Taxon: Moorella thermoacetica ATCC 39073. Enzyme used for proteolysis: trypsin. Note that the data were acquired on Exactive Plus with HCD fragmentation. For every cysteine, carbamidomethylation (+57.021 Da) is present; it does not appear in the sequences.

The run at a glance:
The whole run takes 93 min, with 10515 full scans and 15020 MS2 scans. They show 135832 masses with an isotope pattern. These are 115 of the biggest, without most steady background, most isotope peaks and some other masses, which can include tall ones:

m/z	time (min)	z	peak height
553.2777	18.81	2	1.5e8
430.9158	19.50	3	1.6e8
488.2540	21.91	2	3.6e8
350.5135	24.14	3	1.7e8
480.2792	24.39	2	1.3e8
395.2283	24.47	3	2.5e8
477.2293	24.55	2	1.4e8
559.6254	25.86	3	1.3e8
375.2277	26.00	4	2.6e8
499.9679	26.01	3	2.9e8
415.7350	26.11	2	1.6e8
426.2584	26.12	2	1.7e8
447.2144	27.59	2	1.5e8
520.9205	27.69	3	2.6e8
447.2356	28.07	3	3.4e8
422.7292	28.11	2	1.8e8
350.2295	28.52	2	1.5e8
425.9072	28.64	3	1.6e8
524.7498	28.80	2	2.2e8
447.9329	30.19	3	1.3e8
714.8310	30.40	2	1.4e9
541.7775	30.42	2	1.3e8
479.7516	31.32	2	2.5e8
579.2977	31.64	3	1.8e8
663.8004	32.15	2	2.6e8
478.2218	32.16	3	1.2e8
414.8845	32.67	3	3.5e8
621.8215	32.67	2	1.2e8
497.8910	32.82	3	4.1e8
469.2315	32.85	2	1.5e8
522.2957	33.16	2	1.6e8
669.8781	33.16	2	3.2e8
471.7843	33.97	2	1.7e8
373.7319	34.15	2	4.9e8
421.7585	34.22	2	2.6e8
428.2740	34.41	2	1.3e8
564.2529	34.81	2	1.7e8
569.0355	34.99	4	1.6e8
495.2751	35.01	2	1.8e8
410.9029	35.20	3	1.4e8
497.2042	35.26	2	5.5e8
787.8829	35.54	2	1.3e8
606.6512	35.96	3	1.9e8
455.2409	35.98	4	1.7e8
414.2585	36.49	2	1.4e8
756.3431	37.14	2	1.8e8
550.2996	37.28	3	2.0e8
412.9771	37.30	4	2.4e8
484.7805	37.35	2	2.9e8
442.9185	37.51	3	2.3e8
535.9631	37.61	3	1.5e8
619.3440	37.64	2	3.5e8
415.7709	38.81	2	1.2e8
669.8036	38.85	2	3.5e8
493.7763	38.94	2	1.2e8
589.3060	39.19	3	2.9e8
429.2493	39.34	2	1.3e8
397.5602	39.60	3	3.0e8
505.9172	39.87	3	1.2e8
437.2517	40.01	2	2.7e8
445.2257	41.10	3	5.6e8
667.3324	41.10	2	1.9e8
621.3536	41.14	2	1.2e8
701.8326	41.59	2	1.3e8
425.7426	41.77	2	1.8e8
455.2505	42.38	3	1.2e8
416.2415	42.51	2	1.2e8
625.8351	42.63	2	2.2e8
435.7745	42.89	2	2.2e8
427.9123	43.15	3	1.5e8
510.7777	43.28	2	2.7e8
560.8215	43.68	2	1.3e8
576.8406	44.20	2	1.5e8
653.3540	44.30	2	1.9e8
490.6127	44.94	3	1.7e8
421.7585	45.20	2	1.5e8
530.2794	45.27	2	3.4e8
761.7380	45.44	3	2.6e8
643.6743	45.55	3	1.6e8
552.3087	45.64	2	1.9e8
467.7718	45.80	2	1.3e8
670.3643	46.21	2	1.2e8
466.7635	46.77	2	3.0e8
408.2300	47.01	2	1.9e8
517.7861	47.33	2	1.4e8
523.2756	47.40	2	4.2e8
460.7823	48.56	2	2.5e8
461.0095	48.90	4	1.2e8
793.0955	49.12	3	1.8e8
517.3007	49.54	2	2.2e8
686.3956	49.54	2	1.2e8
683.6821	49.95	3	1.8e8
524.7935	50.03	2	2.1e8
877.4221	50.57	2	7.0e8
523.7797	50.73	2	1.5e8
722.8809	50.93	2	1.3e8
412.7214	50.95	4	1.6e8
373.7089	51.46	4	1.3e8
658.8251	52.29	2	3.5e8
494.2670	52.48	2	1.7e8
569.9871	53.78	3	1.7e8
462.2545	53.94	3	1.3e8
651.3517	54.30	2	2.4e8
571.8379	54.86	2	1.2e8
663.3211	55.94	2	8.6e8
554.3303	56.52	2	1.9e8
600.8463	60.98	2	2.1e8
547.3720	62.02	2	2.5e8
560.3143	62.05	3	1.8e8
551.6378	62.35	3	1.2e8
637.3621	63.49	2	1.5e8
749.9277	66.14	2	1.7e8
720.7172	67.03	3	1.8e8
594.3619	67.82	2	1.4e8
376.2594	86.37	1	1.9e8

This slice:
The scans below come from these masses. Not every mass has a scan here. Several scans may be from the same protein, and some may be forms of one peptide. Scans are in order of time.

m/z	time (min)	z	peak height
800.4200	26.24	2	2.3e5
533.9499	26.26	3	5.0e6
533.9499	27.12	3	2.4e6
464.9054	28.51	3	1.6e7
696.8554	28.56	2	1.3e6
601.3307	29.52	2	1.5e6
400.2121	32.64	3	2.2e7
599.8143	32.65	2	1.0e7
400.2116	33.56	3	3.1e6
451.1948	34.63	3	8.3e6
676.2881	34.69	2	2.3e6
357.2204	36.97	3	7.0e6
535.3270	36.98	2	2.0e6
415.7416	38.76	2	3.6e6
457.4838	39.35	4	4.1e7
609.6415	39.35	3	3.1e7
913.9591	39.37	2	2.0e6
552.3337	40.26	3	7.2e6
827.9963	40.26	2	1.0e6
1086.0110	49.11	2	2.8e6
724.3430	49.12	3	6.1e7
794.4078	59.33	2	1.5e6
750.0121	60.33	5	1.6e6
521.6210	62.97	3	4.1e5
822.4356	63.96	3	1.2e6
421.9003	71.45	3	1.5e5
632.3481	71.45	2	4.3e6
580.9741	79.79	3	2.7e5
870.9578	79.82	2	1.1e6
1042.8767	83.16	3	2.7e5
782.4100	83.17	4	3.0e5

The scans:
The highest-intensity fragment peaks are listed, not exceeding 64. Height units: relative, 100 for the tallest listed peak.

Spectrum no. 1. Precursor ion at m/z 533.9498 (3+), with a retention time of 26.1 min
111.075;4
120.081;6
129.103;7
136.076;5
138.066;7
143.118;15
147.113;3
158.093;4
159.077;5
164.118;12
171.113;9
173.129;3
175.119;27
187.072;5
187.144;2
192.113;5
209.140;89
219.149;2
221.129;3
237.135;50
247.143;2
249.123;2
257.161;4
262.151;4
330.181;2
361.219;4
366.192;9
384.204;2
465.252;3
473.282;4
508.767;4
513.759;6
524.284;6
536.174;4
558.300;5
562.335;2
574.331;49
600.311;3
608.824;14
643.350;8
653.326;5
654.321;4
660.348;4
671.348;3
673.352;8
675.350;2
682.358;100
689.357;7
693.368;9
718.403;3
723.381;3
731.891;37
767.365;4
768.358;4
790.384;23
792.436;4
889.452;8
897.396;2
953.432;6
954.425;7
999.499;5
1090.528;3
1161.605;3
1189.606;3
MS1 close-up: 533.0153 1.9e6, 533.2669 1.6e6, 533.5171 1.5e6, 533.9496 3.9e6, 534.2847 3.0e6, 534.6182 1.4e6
Possible sequences: {"HVFTVGNRN[+0.9840]TGAAVR": 0.99}
From: Formylmethanofuran dehydrogenase, subunit E (Moth_1467, Q2RIG2)
Peak assignments: 175.119 = y1 +R; 473.282 = y5; 574.331 = y6 +T; 689.357 = y7 +N[+0.9840]; 508.767 = y10^2 +GNR; 558.300 = y11^2 +V; 608.824 = y12^2 +T; 682.358 = y13^2 +F; 731.891 = y14^2 +V; 237.135 = b2 +HV; 384.204 = b3 +F; 513.759 = b9^2; 158.093 = y1-17; 257.161 = y2-17; 671.348 = y7-18; 999.499 = y10-17; 600.311 = y12-17^2; 673.352 = y13-18^2; 723.381 = y14-17^2; 366.192 = b3-18; 209.140 = a2; 143.118 = AV-28 internal; 159.077 = TG internal; 171.113 = AV internal; 219.149 = VF-28 internal; 221.129 = FT-28 internal; 247.143 = VF internal; 249.123 = FT internal; 120.081 = F immonium

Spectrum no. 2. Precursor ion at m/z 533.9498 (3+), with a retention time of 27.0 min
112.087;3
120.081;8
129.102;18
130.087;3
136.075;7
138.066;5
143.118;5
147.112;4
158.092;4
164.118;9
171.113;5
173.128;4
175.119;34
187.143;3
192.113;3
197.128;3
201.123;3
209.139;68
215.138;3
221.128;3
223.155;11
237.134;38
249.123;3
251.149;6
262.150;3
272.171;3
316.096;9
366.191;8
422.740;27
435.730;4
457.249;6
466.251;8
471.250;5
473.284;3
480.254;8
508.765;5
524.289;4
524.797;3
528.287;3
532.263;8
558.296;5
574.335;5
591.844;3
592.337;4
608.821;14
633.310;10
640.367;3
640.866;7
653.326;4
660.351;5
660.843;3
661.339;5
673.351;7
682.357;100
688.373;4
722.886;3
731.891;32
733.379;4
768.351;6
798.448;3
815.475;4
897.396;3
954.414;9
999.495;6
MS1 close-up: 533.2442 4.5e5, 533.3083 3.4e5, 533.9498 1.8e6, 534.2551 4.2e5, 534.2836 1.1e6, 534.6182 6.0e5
The same precursor as scan 1. A modification may sit on another residue here, which would move the fragments between the two sites. The peaks in common include scan 1's y1, y5, y6, y10^2, y11^2, y12^2, y13^2 and y14^2.
Possible sequences: {"HVFTVGN[+0.9840]RNTGAAVR": 0.98}
From: Formylmethanofuran dehydrogenase, subunit E (Moth_1467, Q2RIG2)
Peak assignments: 175.119 = y1 +R; 473.284 = y5; 574.335 = y6 +T; 688.373 = y7 +N; 422.740 = y8^2 +R; 480.254 = y9^2 +N[+0.9840]; 508.765 = y10^2 +G; 558.296 = y11^2 +V; 608.821 = y12^2 +T; 682.357 = y13^2 +F; 731.891 = y14^2 +V; 237.134 = b2 +HV; 158.092 = y1-17; 471.250 = y9-18^2; 999.495 = y10-17; 673.351 = y13-18^2; 722.886 = y14-18^2; 366.191 = b3-18; 209.139 = a2; 143.118 = AV-28 internal; 171.113 = AV internal; 173.128 = TV-28 internal; 201.123 = TV internal; 221.128 = FT-28 internal; 249.123 = FT internal; 112.087 = R-17 immonium; 120.081 = F immonium

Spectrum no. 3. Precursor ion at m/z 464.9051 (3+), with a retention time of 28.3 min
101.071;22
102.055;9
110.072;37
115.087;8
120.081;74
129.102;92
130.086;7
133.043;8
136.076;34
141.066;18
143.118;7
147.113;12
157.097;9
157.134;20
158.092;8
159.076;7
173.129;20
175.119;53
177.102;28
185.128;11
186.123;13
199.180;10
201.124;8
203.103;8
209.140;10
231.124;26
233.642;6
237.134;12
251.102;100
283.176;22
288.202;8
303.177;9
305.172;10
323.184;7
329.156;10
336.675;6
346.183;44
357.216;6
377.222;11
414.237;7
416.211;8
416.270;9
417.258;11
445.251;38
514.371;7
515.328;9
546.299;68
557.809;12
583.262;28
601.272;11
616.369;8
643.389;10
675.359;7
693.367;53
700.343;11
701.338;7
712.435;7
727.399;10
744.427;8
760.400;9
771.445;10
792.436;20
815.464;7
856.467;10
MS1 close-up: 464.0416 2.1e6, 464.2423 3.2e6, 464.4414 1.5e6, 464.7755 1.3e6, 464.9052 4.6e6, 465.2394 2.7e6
Possible sequences: {"DYGKHVFTVGNR": 0.99}
From: Formylmethanofuran dehydrogenase, subunit E (Moth_1467, Q2RIG2)
Peak assignments: 175.119 = y1 +R; 346.183 = y3 +GN; 445.251 = y4 +V; 546.299 = y5 +T; 693.367 = y6 +F; 792.436 = y7 +V; 557.809 = y10^2 +GKH; 601.272 = b5; 700.343 = b6 +V; 158.092 = y1-17; 329.156 = y3-17; 675.359 = y6-18; 583.262 = b5-18; 251.102 = a2; 129.102 = VG-28 internal; 157.097 = VG internal; 173.129 = TV-28 internal; 186.123 = GK internal; 201.124 = TV internal; 209.140 = HV-28 internal; 237.134 = HV internal; 323.184 = GKH internal; 110.072 = H immonium; 120.081 = F immonium; 136.076 = Y immonium

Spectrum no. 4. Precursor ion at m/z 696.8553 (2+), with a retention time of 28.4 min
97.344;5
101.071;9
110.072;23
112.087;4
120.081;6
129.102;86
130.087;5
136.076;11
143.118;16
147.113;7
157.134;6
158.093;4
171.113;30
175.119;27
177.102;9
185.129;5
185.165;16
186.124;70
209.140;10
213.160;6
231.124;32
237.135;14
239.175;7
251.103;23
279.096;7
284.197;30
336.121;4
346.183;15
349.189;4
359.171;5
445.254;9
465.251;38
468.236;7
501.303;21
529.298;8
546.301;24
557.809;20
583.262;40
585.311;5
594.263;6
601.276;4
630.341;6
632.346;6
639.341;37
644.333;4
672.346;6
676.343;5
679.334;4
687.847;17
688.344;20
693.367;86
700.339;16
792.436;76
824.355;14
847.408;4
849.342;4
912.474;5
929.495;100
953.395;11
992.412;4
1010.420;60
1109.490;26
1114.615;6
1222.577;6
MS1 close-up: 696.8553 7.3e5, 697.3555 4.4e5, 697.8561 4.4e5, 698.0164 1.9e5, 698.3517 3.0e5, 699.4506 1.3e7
The same neutral mass as scan 3, in a different charge state and at about the same time. Recurring here: scan 3's b6, y1, y3, y4, y5, y6, y7 and y10^2.
Possible sequences: {"DYGKHVFTVGNR": 0.99}
From: Formylmethanofuran dehydrogenase, subunit E (Moth_1467, Q2RIG2)
Peak assignments: 175.119 = y1 +R; 346.183 = y3 +GN; 445.254 = y4 +V; 546.301 = y5 +T; 693.367 = y6 +F; 792.436 = y7 +V; 929.495 = y8 +H; 465.251 = y8^2; 529.298 = y9^2 +K; 1114.615 = y10 +G; 557.809 = y10^2; 639.341 = y11^2 +Y; 279.096 = b2 +DY; 336.121 = b3 +G; 601.276 = b5 +KH; 700.339 = b6 +V; 847.408 = b7 +F; 158.093 = y1-17; 676.343 = y6-17; 912.474 = y8-17; 630.341 = y11-18^2; 583.262 = b5-18; 251.103 = a2; 672.346 = a6; 687.847 = p-18^2; 688.344 = p-17^2; 186.124 = GK internal; 209.140 = HV-28 internal; 237.135 = HV internal; 349.189 = YGK internal; 110.072 = H immonium; 112.087 = R-17 immonium; 120.081 = F immonium; 136.076 = Y immonium

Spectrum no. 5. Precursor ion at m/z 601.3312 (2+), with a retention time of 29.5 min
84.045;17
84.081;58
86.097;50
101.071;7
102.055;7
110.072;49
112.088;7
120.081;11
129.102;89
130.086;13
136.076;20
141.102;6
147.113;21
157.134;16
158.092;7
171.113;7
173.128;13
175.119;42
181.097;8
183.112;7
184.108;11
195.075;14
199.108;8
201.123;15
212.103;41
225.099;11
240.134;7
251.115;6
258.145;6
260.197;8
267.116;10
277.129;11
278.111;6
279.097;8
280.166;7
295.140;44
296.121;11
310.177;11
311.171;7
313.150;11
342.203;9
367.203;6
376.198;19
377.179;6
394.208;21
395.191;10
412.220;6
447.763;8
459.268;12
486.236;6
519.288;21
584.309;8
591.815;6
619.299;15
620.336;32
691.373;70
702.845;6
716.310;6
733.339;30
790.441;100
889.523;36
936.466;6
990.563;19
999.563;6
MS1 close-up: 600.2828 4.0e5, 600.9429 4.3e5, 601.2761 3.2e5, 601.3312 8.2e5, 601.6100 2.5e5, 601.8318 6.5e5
Possible sequences: {"NPTVVATGSISR": 0.99}
From: Hydroxyneurosporene synthase (CrtC) (Moth_1148, Q2RJC7)
Peak assignments: 175.119 = y1 +R; 519.288 = y5; 620.336 = y6 +T; 691.373 = y7 +A; 790.441 = y8 +V; 990.563 = y10 +TV; 212.103 = b2 +NP; 313.150 = b3 +T; 412.220 = b4 +V; 158.092 = y1-17; 195.075 = b2-17; 295.140 = b3-18; 296.121 = b3-17; 394.208 = b4-18; 395.191 = b4-17; 184.108 = a2; 171.113 = VA internal; 173.128 = TV-28 internal; 181.097 = PT-18 internal; 183.112 = TV-18 internal; 199.108 = PT internal; 201.123 = TV internal; 240.134 = GSI-18 internal; 258.145 = GSI internal; 86.097 = L/I immonium; 112.088 = R-17 immonium

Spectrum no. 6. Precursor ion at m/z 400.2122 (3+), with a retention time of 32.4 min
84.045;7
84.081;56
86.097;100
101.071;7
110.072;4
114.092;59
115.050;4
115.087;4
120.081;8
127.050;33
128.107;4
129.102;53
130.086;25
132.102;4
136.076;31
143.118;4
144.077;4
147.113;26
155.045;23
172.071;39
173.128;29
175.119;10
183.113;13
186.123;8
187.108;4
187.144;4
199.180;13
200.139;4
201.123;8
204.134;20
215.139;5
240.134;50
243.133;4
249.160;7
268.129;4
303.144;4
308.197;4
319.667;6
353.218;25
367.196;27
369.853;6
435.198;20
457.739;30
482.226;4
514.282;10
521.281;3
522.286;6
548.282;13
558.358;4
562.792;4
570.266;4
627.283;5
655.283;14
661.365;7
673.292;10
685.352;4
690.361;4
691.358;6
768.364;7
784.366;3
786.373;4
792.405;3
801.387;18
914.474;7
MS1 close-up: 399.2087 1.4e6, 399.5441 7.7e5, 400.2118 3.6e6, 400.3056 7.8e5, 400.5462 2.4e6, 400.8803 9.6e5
Possible sequences: {"GNLLYRDYGK": 0.99}
From: Formylmethanofuran dehydrogenase, subunit E (Moth_1467, Q2RIG2)
Peak assignments: 147.113 = y1 +K; 204.134 = y2 +G; 367.196 = y3 +Y; 482.226 = y4 +D; 319.667 = y5^2 +R; 801.387 = y6 +Y; 914.474 = y7 +L; 457.739 = y7^2; 514.282 = y8^2 +L; 172.071 = b2 +GN; 129.102 = y1-18; 130.086 = y1-17; 186.123 = y2-18; 187.108 = y2-17; 784.366 = y6-17; 562.792 = y9-17^2; 155.045 = b2-17; 268.129 = b3-17; 144.077 = a2; 435.198 = YRD internal; 548.282 = LYRD internal; 84.081 = K-17 immonium; 86.097 = L/I immonium; 136.076 = Y immonium

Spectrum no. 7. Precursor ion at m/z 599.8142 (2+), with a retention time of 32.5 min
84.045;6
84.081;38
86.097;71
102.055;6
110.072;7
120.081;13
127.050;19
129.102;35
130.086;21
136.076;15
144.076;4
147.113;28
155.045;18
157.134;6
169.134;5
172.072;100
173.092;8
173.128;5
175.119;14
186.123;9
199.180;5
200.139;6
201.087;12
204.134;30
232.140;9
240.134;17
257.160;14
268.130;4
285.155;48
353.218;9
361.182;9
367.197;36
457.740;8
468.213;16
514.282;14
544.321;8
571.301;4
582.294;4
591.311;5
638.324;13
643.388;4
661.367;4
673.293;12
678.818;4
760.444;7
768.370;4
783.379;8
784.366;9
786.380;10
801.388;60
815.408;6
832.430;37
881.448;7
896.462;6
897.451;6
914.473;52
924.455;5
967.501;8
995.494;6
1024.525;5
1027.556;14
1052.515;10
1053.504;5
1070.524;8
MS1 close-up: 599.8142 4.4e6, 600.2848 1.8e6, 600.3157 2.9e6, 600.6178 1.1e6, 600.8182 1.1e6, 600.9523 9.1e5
Same neutral mass as scan 6, at another charge and at about the same time. Shared peaks include scan 6's b2, y1, y2, y3, y6, y7, y7^2 and y8^2.
Possible sequences: {"GNLLYRDYGK": 0.99}
From: Formylmethanofuran dehydrogenase, subunit E (Moth_1467, Q2RIG2)
Peak assignments: 147.113 = y1 +K; 204.134 = y2 +G; 367.197 = y3 +Y; 638.324 = y5 +RD; 801.388 = y6 +Y; 914.473 = y7 +L; 457.740 = y7^2; 1027.556 = y8 +L; 514.282 = y8^2; 571.301 = y9^2 +N; 172.072 = b2 +GN; 285.155 = b3 +L; 832.430 = b7; 995.494 = b8 +Y; 1052.515 = b9 +G; 129.102 = y1-18; 130.086 = y1-17; 186.123 = y2-18; 783.379 = y6-18; 784.366 = y6-17; 896.462 = y7-18; 897.451 = y7-17; 155.045 = b2-17; 268.130 = b3-17; 815.408 = b7-17; 144.076 = a2; 257.160 = a3; 967.501 = a8; 1024.525 = a9; 84.081 = K-17 immonium; 86.097 = L/I immonium; 136.076 = Y immonium

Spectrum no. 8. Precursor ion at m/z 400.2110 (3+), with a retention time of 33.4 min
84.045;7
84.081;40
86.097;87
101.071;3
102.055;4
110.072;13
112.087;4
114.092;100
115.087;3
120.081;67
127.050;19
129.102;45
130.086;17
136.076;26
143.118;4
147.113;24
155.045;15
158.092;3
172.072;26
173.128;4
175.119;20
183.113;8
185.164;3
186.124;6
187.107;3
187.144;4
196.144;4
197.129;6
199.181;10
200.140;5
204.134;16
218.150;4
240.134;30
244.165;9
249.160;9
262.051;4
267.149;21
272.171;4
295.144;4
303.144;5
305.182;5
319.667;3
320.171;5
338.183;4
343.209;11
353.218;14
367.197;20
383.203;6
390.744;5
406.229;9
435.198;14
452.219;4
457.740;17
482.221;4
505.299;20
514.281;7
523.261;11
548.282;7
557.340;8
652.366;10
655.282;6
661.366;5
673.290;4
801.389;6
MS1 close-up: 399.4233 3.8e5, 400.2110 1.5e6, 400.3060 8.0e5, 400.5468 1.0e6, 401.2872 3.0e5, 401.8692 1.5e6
The same neutral mass as scan 7, at another charge. Shared peaks include that scan's b2, y1, y2, y3, y6, y7^2 and y8^2.
Possible sequences: {"GNLLYRDYGK": 0.99}
From: Formylmethanofuran dehydrogenase, subunit E (Moth_1467, Q2RIG2)
Peak assignments: 147.113 = y1 +K; 204.134 = y2 +G; 367.197 = y3 +Y; 482.221 = y4 +D; 319.667 = y5^2 +R; 801.389 = y6 +Y; 457.740 = y7^2 +L; 514.281 = y8^2 +L; 172.072 = b2 +GN; 129.102 = y1-18; 130.086 = y1-17; 186.124 = y2-18; 187.107 = y2-17; 155.045 = b2-17; 435.198 = YRD internal; 548.282 = LYRD internal; 84.081 = K-17 immonium; 86.097 = L/I immonium; 112.087 = R-17 immonium; 136.076 = Y immonium

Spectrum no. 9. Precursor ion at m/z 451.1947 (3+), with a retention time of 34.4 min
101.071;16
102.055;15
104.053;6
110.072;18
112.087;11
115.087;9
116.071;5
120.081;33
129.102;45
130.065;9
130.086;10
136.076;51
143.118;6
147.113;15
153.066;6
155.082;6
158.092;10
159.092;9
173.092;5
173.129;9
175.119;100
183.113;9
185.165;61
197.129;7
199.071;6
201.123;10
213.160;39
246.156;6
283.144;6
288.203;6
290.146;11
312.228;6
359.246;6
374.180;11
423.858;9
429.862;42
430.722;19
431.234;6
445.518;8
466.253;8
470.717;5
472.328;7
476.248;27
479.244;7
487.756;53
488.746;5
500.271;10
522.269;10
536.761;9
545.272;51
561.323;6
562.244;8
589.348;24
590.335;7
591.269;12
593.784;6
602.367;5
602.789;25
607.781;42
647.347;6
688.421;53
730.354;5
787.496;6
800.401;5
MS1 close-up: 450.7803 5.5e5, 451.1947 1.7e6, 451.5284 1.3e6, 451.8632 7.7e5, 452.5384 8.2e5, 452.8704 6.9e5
Possible sequences: {"M[+15.9949]DDNLRDWDR": 0.55}
From: Formylmethanofuran dehydrogenase, subunit E (Moth_1467, Q2RIG2), if the peptide is right
Peak assignments: 175.119 = y1 +R; 290.146 = y2 +D; 374.180 = y5^2 +RDW; 430.722 = y6^2 +L; 158.092 = y1-17; 199.071 = b2-64; 429.862 = p-64^3; 445.518 = p-17^3; 104.053 = M immonium; 112.087 = R-17 immonium; 159.092 = W immonium

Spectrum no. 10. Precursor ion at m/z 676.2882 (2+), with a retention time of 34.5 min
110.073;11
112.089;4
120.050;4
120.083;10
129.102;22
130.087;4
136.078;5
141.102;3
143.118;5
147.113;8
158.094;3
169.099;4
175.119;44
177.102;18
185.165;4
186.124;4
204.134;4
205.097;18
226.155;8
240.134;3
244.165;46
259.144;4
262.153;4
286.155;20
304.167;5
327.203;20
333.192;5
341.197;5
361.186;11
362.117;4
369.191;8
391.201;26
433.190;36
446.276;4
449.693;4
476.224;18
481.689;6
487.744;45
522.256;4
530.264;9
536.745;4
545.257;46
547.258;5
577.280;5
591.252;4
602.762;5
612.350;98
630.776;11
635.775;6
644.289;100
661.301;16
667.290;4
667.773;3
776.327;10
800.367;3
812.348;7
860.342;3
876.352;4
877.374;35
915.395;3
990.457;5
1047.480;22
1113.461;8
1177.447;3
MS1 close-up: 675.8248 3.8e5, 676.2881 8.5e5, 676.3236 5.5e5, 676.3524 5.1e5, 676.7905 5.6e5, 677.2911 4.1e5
Possible sequences: {"M[+15.9949]DDNLRDWDR": 0.75}
From: Formylmethanofuran dehydrogenase, subunit E (Moth_1467, Q2RIG2), if the peptide is right
Peak assignments: 175.119 = y1 +R; 476.224 = y3 +WD; 591.252 = y4 +D; 487.744 = y7^2 +NLR; 545.257 = y8^2 +D; 876.352 = b7; 1177.447 = b9 +WD; 158.094 = y1-17; 536.745 = y8-17^2; 812.348 = b7-64; 1113.461 = b9-64; 120.050 = a1; 644.289 = p-64^2; 667.290 = p-18^2; 667.773 = p-17^2

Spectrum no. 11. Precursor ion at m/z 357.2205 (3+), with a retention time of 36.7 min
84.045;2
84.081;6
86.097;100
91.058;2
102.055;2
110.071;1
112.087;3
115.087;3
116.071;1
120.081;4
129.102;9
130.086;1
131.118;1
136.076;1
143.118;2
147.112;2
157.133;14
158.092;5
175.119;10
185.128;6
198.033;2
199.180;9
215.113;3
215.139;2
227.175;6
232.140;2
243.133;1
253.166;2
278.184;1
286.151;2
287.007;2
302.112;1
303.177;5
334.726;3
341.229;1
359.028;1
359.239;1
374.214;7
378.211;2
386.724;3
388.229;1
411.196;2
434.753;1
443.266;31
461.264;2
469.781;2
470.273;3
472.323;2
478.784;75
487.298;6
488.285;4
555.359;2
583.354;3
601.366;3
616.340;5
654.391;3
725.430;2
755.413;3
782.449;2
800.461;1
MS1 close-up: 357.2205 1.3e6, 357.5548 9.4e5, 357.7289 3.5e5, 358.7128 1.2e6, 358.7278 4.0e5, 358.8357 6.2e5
Possible sequences: {"IALRELAAGR": 0.99}
From: Formylmethanofuran dehydrogenase, subunit E (Moth_1467, Q2RIG2)
Peak assignments: 175.119 = y1 +R; 232.140 = y2 +G; 303.177 = y3 +A; 374.214 = y4 +A; 487.298 = y5 +L; 616.340 = y6 +E; 386.724 = y7^2 +R; 443.266 = y8^2 +L; 478.784 = y9^2 +A; 185.128 = b2 +IA; 583.354 = b5 +LRE; 158.092 = y1-17; 215.113 = y2-17; 286.151 = y3-17; 470.273 = y5-17; 755.413 = y7-17; 378.211 = y7-17^2; 434.753 = y8-17^2; 469.781 = y9-18^2; 157.133 = a2; 555.359 = a5; 215.139 = EL-28 internal; 243.133 = EL internal; 341.229 = ALR internal; 84.045 = E-18 immonium; 86.097 = L/I immonium; 102.055 = E immonium; 112.087 = R-17 immonium

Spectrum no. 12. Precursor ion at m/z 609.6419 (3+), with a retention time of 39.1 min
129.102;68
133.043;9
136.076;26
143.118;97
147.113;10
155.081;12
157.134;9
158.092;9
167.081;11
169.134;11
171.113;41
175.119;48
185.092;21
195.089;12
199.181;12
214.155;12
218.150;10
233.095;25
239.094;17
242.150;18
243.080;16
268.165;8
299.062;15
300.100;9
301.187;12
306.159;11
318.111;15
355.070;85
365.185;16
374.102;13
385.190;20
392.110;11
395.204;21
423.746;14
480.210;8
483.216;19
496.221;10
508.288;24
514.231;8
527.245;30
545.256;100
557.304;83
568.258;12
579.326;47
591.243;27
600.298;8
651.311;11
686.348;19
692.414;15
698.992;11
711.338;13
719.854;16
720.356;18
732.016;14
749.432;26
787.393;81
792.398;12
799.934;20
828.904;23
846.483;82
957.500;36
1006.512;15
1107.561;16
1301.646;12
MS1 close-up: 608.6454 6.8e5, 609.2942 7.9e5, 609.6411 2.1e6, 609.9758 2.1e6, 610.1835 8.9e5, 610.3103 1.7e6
Possible sequences: {"AVAFHGHTCPGLAIGYR": 0.99}
From: Formylmethanofuran dehydrogenase, subunit E (Moth_1467, Q2RIG2)
Peak assignments: 175.119 = y1 +R; 395.204 = y3 +GY; 508.288 = y4 +I; 579.326 = y5 +A; 692.414 = y6 +L; 749.432 = y7 +G; 846.483 = y8 +P; 423.746 = y8^2; 1006.512 = y9 +C; 1107.561 = y10 +T; 1301.646 = y12 +GH; 719.854 = y13^2 +H; 828.904 = y15^2 +AF; 171.113 = b2 +AV; 242.150 = b3 +A; 720.356 = b7; 568.258 = b11^2; 158.092 = y1-17; 711.338 = y13-17^2; 651.311 = b13-18^2; 143.118 = a2; 214.155 = a3; 268.165 = PGL internal; 133.043 = C(cam) immonium; 136.076 = Y immonium

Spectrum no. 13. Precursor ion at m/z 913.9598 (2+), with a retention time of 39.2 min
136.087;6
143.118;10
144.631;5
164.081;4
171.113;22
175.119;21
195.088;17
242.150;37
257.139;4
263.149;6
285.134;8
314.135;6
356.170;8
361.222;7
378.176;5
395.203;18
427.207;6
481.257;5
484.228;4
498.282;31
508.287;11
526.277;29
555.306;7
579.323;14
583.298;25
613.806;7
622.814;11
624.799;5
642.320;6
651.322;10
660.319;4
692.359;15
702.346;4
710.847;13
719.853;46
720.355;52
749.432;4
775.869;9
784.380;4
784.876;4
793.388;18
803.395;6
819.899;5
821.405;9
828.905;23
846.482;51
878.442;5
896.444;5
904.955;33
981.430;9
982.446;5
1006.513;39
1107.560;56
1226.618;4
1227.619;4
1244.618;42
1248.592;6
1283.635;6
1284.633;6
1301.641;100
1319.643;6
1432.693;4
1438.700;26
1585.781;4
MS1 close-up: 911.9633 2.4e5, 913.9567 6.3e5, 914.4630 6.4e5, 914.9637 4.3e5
Same neutral mass as scan 12, in a different charge state and at about the same time. Shared peaks include scan 12's y5, y7, y8, y9, y10, y12, y13^2 and y15^2.
Possible sequences: {"AVAFHGHTCPGLAIGYR": 0.99}
From: Formylmethanofuran dehydrogenase, subunit E (Moth_1467, Q2RIG2)
Peak assignments: 175.119 = y1 +R; 395.203 = y3 +GY; 508.287 = y4 +I; 579.323 = y5 +A; 749.432 = y7 +GL; 846.482 = y8 +P; 1006.513 = y9 +C; 1107.560 = y10 +T; 1244.618 = y11 +H; 622.814 = y11^2; 1301.641 = y12 +G; 651.322 = y12^2; 1438.700 = y13 +H; 719.853 = y13^2; 1585.781 = y14 +F; 793.388 = y14^2; 828.905 = y15^2 +A; 878.442 = y16^2 +V; 171.113 = b2 +AV; 242.150 = b3 +A; 526.277 = b5 +FH; 583.298 = b6 +G; 720.355 = b7 +H; 821.405 = b8 +T; 981.430 = b9 +C; 1248.592 = b12 +PGL; 624.799 = b12^2; 660.319 = b13^2 +A; 378.176 = y3-17; 1226.618 = y11-18; 613.806 = y11-18^2; 1283.635 = y12-18; 642.320 = y12-18^2; 710.847 = y13-18^2; 784.380 = y14-18^2; 784.876 = y14-17^2; 819.899 = y15-18^2; 702.346 = b7-18; 803.395 = b8-18; 143.118 = a2; 498.282 = a5; 555.306 = a6; 692.359 = a7; 904.955 = p-18^2; 195.088 = HG internal; 257.139 = FH-28 internal; 285.134 = FH internal; 356.170 = AFH internal; 1227.619 = y11-18 isotope; 1284.633 = y12-18 isotope

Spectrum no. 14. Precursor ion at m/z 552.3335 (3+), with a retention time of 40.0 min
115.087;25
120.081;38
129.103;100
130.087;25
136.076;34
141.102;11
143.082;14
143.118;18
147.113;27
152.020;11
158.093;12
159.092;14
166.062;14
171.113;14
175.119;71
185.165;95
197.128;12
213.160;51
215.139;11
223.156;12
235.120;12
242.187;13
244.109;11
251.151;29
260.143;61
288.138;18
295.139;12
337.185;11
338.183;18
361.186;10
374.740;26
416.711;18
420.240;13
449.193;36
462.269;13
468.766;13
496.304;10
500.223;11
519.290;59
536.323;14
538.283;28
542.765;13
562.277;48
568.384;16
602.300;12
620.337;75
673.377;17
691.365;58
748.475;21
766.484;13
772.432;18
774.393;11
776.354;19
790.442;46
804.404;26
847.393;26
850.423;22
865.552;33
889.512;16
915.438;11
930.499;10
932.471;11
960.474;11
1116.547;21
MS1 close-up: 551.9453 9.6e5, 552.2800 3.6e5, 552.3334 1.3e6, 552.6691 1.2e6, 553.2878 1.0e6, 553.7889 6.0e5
Relative to scan 5, this peptide measures about 453.33 Da heavier. Shared peaks include scan 5's y1, y5, y6 and y8. Shifted by that mass: that scan's b3 to 766.484 (b7 here), b4 to 865.552 (b8 here).
Possible sequences: {"VIIKNPTVVATGSISR": 0.99}
From: Hydroxyneurosporene synthase (CrtC) (Moth_1148, Q2RJC7)
Peak assignments: 175.119 = y1 +R; 462.269 = y4 +SIS; 519.290 = y5 +G; 620.337 = y6 +T; 790.442 = y8 +VA; 889.512 = y9 +V; 213.160 = b2 +VI; 568.384 = b5 +IKN; 766.484 = b7 +PT; 865.552 = b8 +V; 158.093 = y1-17; 337.185 = y7-18^2; 772.432 = y8-18; 748.475 = b7-18; 374.740 = b7-18^2; 185.165 = a2; 143.118 = VA-28 internal; 171.113 = VA internal; 242.187 = IK internal

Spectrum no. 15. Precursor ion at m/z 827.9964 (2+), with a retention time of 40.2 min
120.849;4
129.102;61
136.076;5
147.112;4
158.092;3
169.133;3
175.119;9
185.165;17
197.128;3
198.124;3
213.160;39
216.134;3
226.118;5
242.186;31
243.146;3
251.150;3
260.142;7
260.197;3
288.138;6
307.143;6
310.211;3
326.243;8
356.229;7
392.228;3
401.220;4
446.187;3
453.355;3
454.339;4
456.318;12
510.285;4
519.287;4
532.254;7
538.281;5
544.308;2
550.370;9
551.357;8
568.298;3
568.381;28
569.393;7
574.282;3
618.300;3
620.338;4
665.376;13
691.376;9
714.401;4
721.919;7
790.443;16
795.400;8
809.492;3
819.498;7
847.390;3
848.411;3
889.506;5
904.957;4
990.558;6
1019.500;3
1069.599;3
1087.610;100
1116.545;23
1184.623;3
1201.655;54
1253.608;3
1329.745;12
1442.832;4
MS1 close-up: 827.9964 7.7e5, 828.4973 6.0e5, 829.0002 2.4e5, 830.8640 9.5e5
The same neutral mass as scan 14, in a different charge state and at about the same time. Shared peaks include that scan's b2, b5, y1, y5, y6, y8 and y9.
Possible sequences: {"VIIKNPTVVATGSISR": 0.99}
From: Hydroxyneurosporene synthase (CrtC) (Moth_1148, Q2RJC7)
Peak assignments: 175.119 = y1 +R; 519.287 = y5; 620.338 = y6 +T; 691.376 = y7 +A; 790.443 = y8 +V; 889.506 = y9 +V; 990.558 = y10 +T; 1087.610 = y11 +P; 544.308 = y11^2; 1201.655 = y12 +N; 1329.745 = y13 +K; 665.376 = y13^2; 1442.832 = y14 +I; 721.919 = y14^2; 213.160 = b2 +VI; 326.243 = b3 +I; 454.339 = b4 +K; 568.381 = b5 +N; 158.092 = y1-17; 1069.599 = y11-18; 1184.623 = y12-17; 550.370 = b5-18; 551.357 = b5-17; 185.165 = a2; 242.186 = IK internal; 243.146 = KN internal; 356.229 = IKN internal

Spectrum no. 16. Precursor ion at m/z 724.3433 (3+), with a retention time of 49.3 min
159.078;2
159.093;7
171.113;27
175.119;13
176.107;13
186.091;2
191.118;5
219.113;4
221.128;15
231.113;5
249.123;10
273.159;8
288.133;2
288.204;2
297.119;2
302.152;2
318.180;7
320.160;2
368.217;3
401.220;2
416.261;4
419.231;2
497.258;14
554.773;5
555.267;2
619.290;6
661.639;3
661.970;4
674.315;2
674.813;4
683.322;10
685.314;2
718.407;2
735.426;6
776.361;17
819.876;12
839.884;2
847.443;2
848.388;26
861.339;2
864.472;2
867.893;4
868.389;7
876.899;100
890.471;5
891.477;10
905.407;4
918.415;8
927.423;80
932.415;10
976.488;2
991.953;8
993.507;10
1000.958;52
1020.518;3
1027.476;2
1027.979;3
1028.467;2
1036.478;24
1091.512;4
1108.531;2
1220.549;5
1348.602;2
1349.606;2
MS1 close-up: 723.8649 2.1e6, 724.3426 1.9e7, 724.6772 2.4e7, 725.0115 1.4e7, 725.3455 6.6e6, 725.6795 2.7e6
Possible sequences: {"VAFTGGSWQEDEEYRQLR": 0.99}
From: Formylmethanofuran dehydrogenase, subunit E (Moth_1467, Q2RIG2)
Peak assignments: 175.119 = y1 +R; 288.204 = y2 +L; 416.261 = y3 +Q; 735.426 = y5 +YR; 368.217 = y5^2; 864.472 = y6 +E; 993.507 = y7 +E; 497.258 = y7^2; 1108.531 = y8 +D; 554.773 = y8^2; 619.290 = y9^2 +E; 683.322 = y10^2 +Q; 776.361 = y11^2 +W; 819.876 = y12^2 +S; 848.388 = y13^2 +G; 876.899 = y14^2 +G; 927.423 = y15^2 +T; 1000.958 = y16^2 +F; 1036.478 = y17^2 +A; 171.113 = b2 +VA; 318.180 = b3 +F; 419.231 = b4 +T; 847.443 = y6-17; 976.488 = y7-17; 1091.512 = y8-17; 1220.549 = y9-17; 1348.602 = y10-17; 674.315 = y10-18^2; 674.813 = y10-17^2; 867.893 = y14-18^2; 868.389 = y14-17^2; 918.415 = y15-18^2; 991.953 = y16-18^2; 1027.476 = y17-18^2; 401.220 = b4-18; 191.118 = AF-28 internal; 219.113 = AF internal; 221.128 = FT-28 internal; 231.113 = FT-18 internal; 249.123 = FT internal; 302.152 = AFT-18 internal; 320.160 = AFT internal; 159.093 = W immonium; 1027.979 = y17-18^2 isotope; 1349.606 = y10-17 isotope

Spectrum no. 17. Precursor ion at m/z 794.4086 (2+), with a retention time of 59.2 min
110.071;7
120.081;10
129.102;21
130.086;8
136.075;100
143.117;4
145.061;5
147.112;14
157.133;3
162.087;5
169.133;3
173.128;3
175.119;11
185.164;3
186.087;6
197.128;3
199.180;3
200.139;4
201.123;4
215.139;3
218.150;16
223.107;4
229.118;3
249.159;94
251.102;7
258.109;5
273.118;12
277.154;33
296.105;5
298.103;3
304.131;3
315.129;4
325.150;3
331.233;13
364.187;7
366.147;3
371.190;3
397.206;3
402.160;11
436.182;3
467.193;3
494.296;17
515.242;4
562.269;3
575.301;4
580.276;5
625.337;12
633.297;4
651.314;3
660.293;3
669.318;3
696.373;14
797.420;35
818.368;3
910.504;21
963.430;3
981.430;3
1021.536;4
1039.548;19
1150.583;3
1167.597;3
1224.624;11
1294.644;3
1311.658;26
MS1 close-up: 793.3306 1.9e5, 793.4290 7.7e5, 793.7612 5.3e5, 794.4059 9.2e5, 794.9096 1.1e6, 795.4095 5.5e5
Possible sequences: {"LYSGQEITAMYLAK": 0.99}
From: Hydroxyneurosporene synthase (CrtC) (Moth_1148, Q2RJC7)
Peak assignments: 147.112 = y1 +K; 218.150 = y2 +A; 331.233 = y3 +L; 494.296 = y4 +Y; 625.337 = y5 +M; 696.373 = y6 +A; 797.420 = y7 +T; 910.504 = y8 +I; 1039.548 = y9 +E; 1167.597 = y10 +Q; 1224.624 = y11 +G; 1311.658 = y12 +S; 277.154 = b2 +LY; 364.187 = b3 +S; 129.102 = y1-18; 130.086 = y1-17; 200.139 = y2-18; 201.123 = y2-17; 1021.536 = y9-18; 1150.583 = y10-17; 575.301 = y10-18^2; 660.293 = b6-18; 249.159 = a2; 145.061 = SG internal; 186.087 = GQ internal; 197.128 = IT-18 internal; 215.139 = IT internal; 223.107 = YS-28 internal; 251.102 = YS internal; 258.109 = QE internal; 273.118 = SGQ internal; 304.131 = TAM internal; 315.129 = GQE internal; 366.147 = AMY internal; 371.190 = QEI internal; 402.160 = SGQE internal; 436.182 = YSGQ internal; 467.193 = TAMY internal; 136.075 = Y immonium

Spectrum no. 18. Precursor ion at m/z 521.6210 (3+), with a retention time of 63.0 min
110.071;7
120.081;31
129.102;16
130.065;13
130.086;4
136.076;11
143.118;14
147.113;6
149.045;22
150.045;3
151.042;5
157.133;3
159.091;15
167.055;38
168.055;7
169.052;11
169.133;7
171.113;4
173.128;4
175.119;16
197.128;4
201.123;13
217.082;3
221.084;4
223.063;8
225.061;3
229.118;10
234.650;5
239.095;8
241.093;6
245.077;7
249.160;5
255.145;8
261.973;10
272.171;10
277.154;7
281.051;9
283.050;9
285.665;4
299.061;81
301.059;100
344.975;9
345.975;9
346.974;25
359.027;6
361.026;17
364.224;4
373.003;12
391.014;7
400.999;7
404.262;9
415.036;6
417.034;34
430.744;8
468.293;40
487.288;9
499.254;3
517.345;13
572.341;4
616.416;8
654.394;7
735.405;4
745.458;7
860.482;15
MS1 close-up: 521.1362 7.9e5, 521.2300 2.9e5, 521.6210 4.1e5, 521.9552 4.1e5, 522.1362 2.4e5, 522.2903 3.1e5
Possible sequences: {"GNKYFIWSVPVPR": 0.90}
From: Hydroxyneurosporene synthase (CrtC) (Moth_1148, Q2RJC7)
Peak assignments: 175.119 = y1 +R; 272.171 = y2 +P; 468.293 = y4 +PV; 234.650 = y4^2; 654.394 = y6 +SV; 255.145 = y2-17; 120.081 = F immonium; 136.076 = Y immonium; 159.091 = W immonium

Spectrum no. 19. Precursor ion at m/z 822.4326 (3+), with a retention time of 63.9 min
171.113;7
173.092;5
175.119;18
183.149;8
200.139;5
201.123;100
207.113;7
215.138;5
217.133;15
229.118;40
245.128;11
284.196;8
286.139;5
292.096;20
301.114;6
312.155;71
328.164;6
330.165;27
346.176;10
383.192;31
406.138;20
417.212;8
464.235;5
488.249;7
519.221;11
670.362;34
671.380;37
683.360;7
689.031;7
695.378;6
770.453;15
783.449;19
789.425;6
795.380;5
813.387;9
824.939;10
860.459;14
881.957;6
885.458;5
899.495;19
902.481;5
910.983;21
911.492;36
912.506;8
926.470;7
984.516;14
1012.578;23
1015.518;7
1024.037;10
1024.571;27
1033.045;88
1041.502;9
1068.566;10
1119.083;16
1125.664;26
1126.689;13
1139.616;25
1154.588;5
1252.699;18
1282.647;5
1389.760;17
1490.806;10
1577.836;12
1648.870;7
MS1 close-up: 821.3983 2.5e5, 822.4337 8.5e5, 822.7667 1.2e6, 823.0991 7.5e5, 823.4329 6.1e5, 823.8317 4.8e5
Possible sequences: {"DITAPFTAASTHLDLQIGSTHIR": 0.99}
From: Hydroxyneurosporene synthase (CrtC) (Moth_1148, Q2RJC7)
Peak assignments: 175.119 = y1 +R; 670.362 = y6; 783.449 = y7 +I; 1139.616 = y10 +DLQ; 1252.699 = y11 +L; 1389.760 = y12 +H; 695.378 = y12^2; 1490.806 = y13 +T; 1577.836 = y14 +S; 789.425 = y14^2; 1648.870 = y15 +A; 824.939 = y15^2; 860.459 = y16^2 +A; 910.983 = y17^2 +T; 984.516 = y18^2 +F; 1033.045 = y19^2 +P; 1068.566 = y20^2 +A; 1119.083 = y21^2 +T; 229.118 = b2 +DI; 330.165 = b3 +T; 1024.037 = y19-18^2; 312.155 = b3-18; 383.192 = b4-18; 201.123 = a2; 171.113 = IG internal; 173.092 = TA internal; 215.138 = IT internal; 217.133 = PF-28 internal; 245.128 = PF internal; 328.164 = PFT-18 internal; 346.176 = PFT internal; 417.212 = TAPF internal; 488.249 = PFTAA internal; 911.492 = y17^2 isotope

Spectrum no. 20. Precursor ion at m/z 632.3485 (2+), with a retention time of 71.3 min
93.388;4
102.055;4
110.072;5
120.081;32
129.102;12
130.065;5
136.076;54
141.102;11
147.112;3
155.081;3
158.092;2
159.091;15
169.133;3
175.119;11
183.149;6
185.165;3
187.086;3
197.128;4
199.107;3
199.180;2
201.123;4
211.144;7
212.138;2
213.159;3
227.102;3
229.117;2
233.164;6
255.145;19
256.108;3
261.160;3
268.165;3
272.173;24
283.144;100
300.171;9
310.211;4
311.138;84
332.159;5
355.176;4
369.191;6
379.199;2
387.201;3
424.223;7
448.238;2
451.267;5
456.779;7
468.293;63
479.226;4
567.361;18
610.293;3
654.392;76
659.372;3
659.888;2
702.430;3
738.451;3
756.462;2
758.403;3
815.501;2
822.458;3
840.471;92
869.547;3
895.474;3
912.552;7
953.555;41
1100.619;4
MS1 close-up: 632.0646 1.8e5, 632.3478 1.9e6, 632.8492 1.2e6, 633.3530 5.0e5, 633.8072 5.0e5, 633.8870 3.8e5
Compared with scan 18, the neutral mass is about 299.16 Da lighter. Recurring here: that scan's y1, y2, y4 and y6.
Possible sequences: {"YFIWSVPVPR": 0.99}
From: Hydroxyneurosporene synthase (CrtC) (Moth_1148, Q2RJC7)
Peak assignments: 175.119 = y1 +R; 272.173 = y2 +P; 468.293 = y4 +PV; 567.361 = y5 +V; 654.392 = y6 +S; 840.471 = y7 +W; 953.555 = y8 +I; 1100.619 = y9 +F; 311.138 = b2 +YF; 424.223 = b3 +I; 158.092 = y1-17; 255.145 = y2-17; 451.267 = y4-17; 822.458 = y7-18; 283.144 = a2; 169.133 = VP-28 internal; 197.128 = VP internal; 233.164 = FI-28 internal; 261.160 = FI internal; 300.171 = IW internal; 369.191 = IWS-18 internal; 387.201 = IWS internal; 120.081 = F immonium; 136.076 = Y immonium; 159.091 = W immonium

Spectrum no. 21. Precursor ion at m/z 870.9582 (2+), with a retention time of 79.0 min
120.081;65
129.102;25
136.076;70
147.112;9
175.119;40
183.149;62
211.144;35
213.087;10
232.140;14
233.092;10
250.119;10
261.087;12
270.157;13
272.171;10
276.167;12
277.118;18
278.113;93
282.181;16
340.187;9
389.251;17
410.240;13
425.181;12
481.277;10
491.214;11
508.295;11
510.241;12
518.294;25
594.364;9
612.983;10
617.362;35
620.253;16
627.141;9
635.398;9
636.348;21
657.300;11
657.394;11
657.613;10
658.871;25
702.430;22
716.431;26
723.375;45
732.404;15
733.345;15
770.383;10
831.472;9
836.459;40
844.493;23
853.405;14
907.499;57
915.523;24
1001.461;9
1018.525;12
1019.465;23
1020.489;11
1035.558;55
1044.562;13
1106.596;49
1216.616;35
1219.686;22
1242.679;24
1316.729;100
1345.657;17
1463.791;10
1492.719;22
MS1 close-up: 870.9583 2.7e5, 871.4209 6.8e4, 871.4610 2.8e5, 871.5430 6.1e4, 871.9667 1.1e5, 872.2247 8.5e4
Possible sequences: {"YNFPLAQALSGAYLGR": 0.99}
From: Hydroxyneurosporene synthase (CrtC) (Moth_1148, Q2RJC7)
Peak assignments: 175.119 = y1 +R; 232.140 = y2 +G; 636.348 = y6; 723.375 = y7 +S; 836.459 = y8 +L; 907.499 = y9 +A; 1035.558 = y10 +Q; 1106.596 = y11 +A; 1219.686 = y12 +L; 1316.729 = y13 +P; 658.871 = y13^2; 1463.791 = y14 +F; 732.404 = y14^2; 278.113 = b2 +YN; 425.181 = b3 +F; 1018.525 = b9; 261.087 = b2-17; 250.119 = a2; 183.149 = PL-28 internal; 211.144 = PL internal; 282.181 = PLA internal; 410.240 = PLAQ internal; 481.277 = PLAQA internal; 594.364 = PLAQAL internal; 120.081 = F immonium; 136.076 = Y immonium

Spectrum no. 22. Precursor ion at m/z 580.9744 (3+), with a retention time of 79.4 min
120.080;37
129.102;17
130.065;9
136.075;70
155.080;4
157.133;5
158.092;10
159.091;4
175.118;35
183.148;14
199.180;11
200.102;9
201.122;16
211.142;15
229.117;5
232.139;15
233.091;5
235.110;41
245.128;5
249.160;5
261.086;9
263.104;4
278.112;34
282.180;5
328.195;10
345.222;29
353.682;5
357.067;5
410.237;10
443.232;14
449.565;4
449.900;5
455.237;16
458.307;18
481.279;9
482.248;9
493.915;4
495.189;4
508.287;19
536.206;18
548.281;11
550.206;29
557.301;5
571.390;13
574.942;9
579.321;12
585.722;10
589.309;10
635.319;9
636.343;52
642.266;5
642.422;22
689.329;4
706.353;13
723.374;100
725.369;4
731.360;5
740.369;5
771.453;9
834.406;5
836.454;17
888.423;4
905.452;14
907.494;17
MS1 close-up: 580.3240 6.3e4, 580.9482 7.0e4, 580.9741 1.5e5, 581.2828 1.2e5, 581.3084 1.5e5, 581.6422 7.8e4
Same neutral mass as scan 21, in a different charge state and at about the same time. Recurring here: scan 21's b2, y1, y2, y6, y7, y8 and y9.
Possible sequences: {"YNFPLAQALSGAYLGR": 0.99}
From: Hydroxyneurosporene synthase (CrtC) (Moth_1148, Q2RJC7)
Peak assignments: 175.118 = y1 +R; 232.139 = y2 +G; 345.222 = y3 +L; 508.287 = y4 +Y; 579.321 = y5 +A; 636.343 = y6 +G; 723.374 = y7 +S; 836.454 = y8 +L; 907.494 = y9 +A; 278.112 = b2 +YN; 635.319 = b5 +FPL; 706.353 = b6 +A; 834.406 = b7 +Q; 905.452 = b8 +A; 158.092 = y1-17; 328.195 = y3-17; 353.682 = y7-17^2; 261.086 = b2-17; 689.329 = b6-17; 888.423 = b8-17; 183.148 = PL-28 internal; 200.102 = AQ internal; 201.122 = LS internal; 211.142 = PL internal; 245.128 = FP internal; 282.180 = PLA internal; 410.237 = PLAQ internal; 120.080 = F immonium; 136.075 = Y immonium

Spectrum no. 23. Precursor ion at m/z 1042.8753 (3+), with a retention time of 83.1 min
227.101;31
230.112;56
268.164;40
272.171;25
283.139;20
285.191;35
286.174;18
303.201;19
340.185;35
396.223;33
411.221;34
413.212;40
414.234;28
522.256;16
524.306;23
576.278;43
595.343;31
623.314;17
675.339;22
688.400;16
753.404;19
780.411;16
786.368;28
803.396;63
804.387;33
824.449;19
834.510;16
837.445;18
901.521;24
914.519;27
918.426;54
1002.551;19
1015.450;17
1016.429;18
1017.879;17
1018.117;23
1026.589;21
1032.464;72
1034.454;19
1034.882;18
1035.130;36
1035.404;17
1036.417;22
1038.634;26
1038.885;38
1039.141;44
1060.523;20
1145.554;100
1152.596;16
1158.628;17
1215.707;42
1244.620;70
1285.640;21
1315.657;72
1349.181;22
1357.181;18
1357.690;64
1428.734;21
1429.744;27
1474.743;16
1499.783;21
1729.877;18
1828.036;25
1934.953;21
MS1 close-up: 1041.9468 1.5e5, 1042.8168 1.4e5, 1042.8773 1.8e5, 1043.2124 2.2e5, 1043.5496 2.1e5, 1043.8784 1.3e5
Possible sequences: {"IATQPELALAGQGFTEALAVINDQVYHEK": 0.99}
From: Hydroxyneurosporene synthase (CrtC) (Moth_1148, Q2RJC7)
Peak assignments: 413.212 = y3 +HEK; 576.278 = y4 +Y; 675.339 = y5 +V; 803.396 = y6 +Q; 918.426 = y7 +D; 1032.464 = y8 +N; 1145.554 = y9 +I; 1244.620 = y10 +V; 1315.657 = y11 +A; 1428.734 = y12 +L; 1499.783 = y13 +A; 1729.877 = y15 +TE; 1357.181 = y25^2; 286.174 = b3 +IAT; 414.234 = b4 +Q; 753.404 = b7 +PEL; 824.449 = b8 +A; 786.368 = y6-17; 1015.450 = y8-17; 268.164 = b3-18; 396.223 = b4-18; 623.314 = b6-17; 227.101 = PE internal; 230.112 = TQ internal; 340.185 = PEL internal; 411.221 = PELA internal; 524.306 = PELAL internal; 595.343 = PELALA internal; 1429.744 = y12 isotope

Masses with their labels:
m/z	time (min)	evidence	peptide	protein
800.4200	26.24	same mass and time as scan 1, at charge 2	HVFTVGNRN[+0.9840]TGAAVR	Formylmethanofuran dehydrogenase, subunit E (Q2RIG2)
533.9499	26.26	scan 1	HVFTVGNRN[+0.9840]TGAAVR	Formylmethanofuran dehydrogenase, subunit E (Q2RIG2)
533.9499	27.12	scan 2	HVFTVGN[+0.9840]RNTGAAVR	Formylmethanofuran dehydrogenase, subunit E (Q2RIG2)
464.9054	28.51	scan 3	DYGKHVFTVGNR	Formylmethanofuran dehydrogenase, subunit E (Q2RIG2)
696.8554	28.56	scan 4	DYGKHVFTVGNR	Formylmethanofuran dehydrogenase, subunit E (Q2RIG2)
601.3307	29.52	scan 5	NPTVVATGSISR	Hydroxyneurosporene synthase (CrtC) (Q2RJC7)
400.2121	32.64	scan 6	GNLLYRDYGK	Formylmethanofuran dehydrogenase, subunit E (Q2RIG2)
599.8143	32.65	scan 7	GNLLYRDYGK	Formylmethanofuran dehydrogenase, subunit E (Q2RIG2)
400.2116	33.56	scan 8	GNLLYRDYGK	Formylmethanofuran dehydrogenase, subunit E (Q2RIG2)
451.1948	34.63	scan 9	M[+15.9949]DDNLRDWDR (uncertain)	Formylmethanofuran dehydrogenase, subunit E (Q2RIG2), if the peptide is right
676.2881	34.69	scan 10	M[+15.9949]DDNLRDWDR (uncertain)	Formylmethanofuran dehydrogenase, subunit E (Q2RIG2), if the peptide is right
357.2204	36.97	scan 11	IALRELAAGR	Formylmethanofuran dehydrogenase, subunit E (Q2RIG2)
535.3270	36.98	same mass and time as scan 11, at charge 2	IALRELAAGR	Formylmethanofuran dehydrogenase, subunit E (Q2RIG2)
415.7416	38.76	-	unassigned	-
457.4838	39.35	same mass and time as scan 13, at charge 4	AVAFHGHTCPGLAIGYR	Formylmethanofuran dehydrogenase, subunit E (Q2RIG2)
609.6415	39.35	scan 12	AVAFHGHTCPGLAIGYR	Formylmethanofuran dehydrogenase, subunit E (Q2RIG2)
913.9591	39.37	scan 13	AVAFHGHTCPGLAIGYR	Formylmethanofuran dehydrogenase, subunit E (Q2RIG2)
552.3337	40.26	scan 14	VIIKNPTVVATGSISR	Hydroxyneurosporene synthase (CrtC) (Q2RJC7)
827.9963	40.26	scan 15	VIIKNPTVVATGSISR	Hydroxyneurosporene synthase (CrtC) (Q2RJC7)
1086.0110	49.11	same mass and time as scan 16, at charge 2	VAFTGGSWQEDEEYRQLR	Formylmethanofuran dehydrogenase, subunit E (Q2RIG2)
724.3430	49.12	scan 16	VAFTGGSWQEDEEYRQLR	Formylmethanofuran dehydrogenase, subunit E (Q2RIG2)
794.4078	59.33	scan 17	LYSGQEITAMYLAK	Hydroxyneurosporene synthase (CrtC) (Q2RJC7)
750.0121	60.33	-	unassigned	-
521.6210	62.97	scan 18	GNKYFIWSVPVPR	Hydroxyneurosporene synthase (CrtC) (Q2RJC7)
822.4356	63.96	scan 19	DITAPFTAASTHLDLQIGSTHIR	Hydroxyneurosporene synthase (CrtC) (Q2RJC7)
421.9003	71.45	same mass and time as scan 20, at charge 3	YFIWSVPVPR	Hydroxyneurosporene synthase (CrtC) (Q2RJC7)
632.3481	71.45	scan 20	YFIWSVPVPR	Hydroxyneurosporene synthase (CrtC) (Q2RJC7)
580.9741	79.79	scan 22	YNFPLAQALSGAYLGR	Hydroxyneurosporene synthase (CrtC) (Q2RJC7)
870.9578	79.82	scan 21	YNFPLAQALSGAYLGR	Hydroxyneurosporene synthase (CrtC) (Q2RJC7)
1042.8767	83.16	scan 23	IATQPELALAGQGFTEALAVINDQVYHEK	Hydroxyneurosporene synthase (CrtC) (Q2RJC7)
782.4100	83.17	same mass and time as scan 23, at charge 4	IATQPELALAGQGFTEALAVINDQVYHEK	Hydroxyneurosporene synthase (CrtC) (Q2RJC7)

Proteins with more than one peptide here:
- Scans 1, 2, 3, 4, 6, 7, 8, 11, 12, 13 and 16: 6 peptides of Formylmethanofuran dehydrogenase, subunit E (Moth_1467, Q2RIG2). These scans cover residues 11-27, 31-40 and 71-113 of its 205 residues. Scans 9 and 10 may belong here too.
- Scans 5, 14, 15, 17, 18, 19, 20, 21, 22 and 23: 8 peptides of Hydroxyneurosporene synthase (CrtC) (Moth_1148, Q2RJC7). These scans cover residues 79-101, 142-154, 181-196, 214-227, 269-284 and 300-328 of its 328 residues.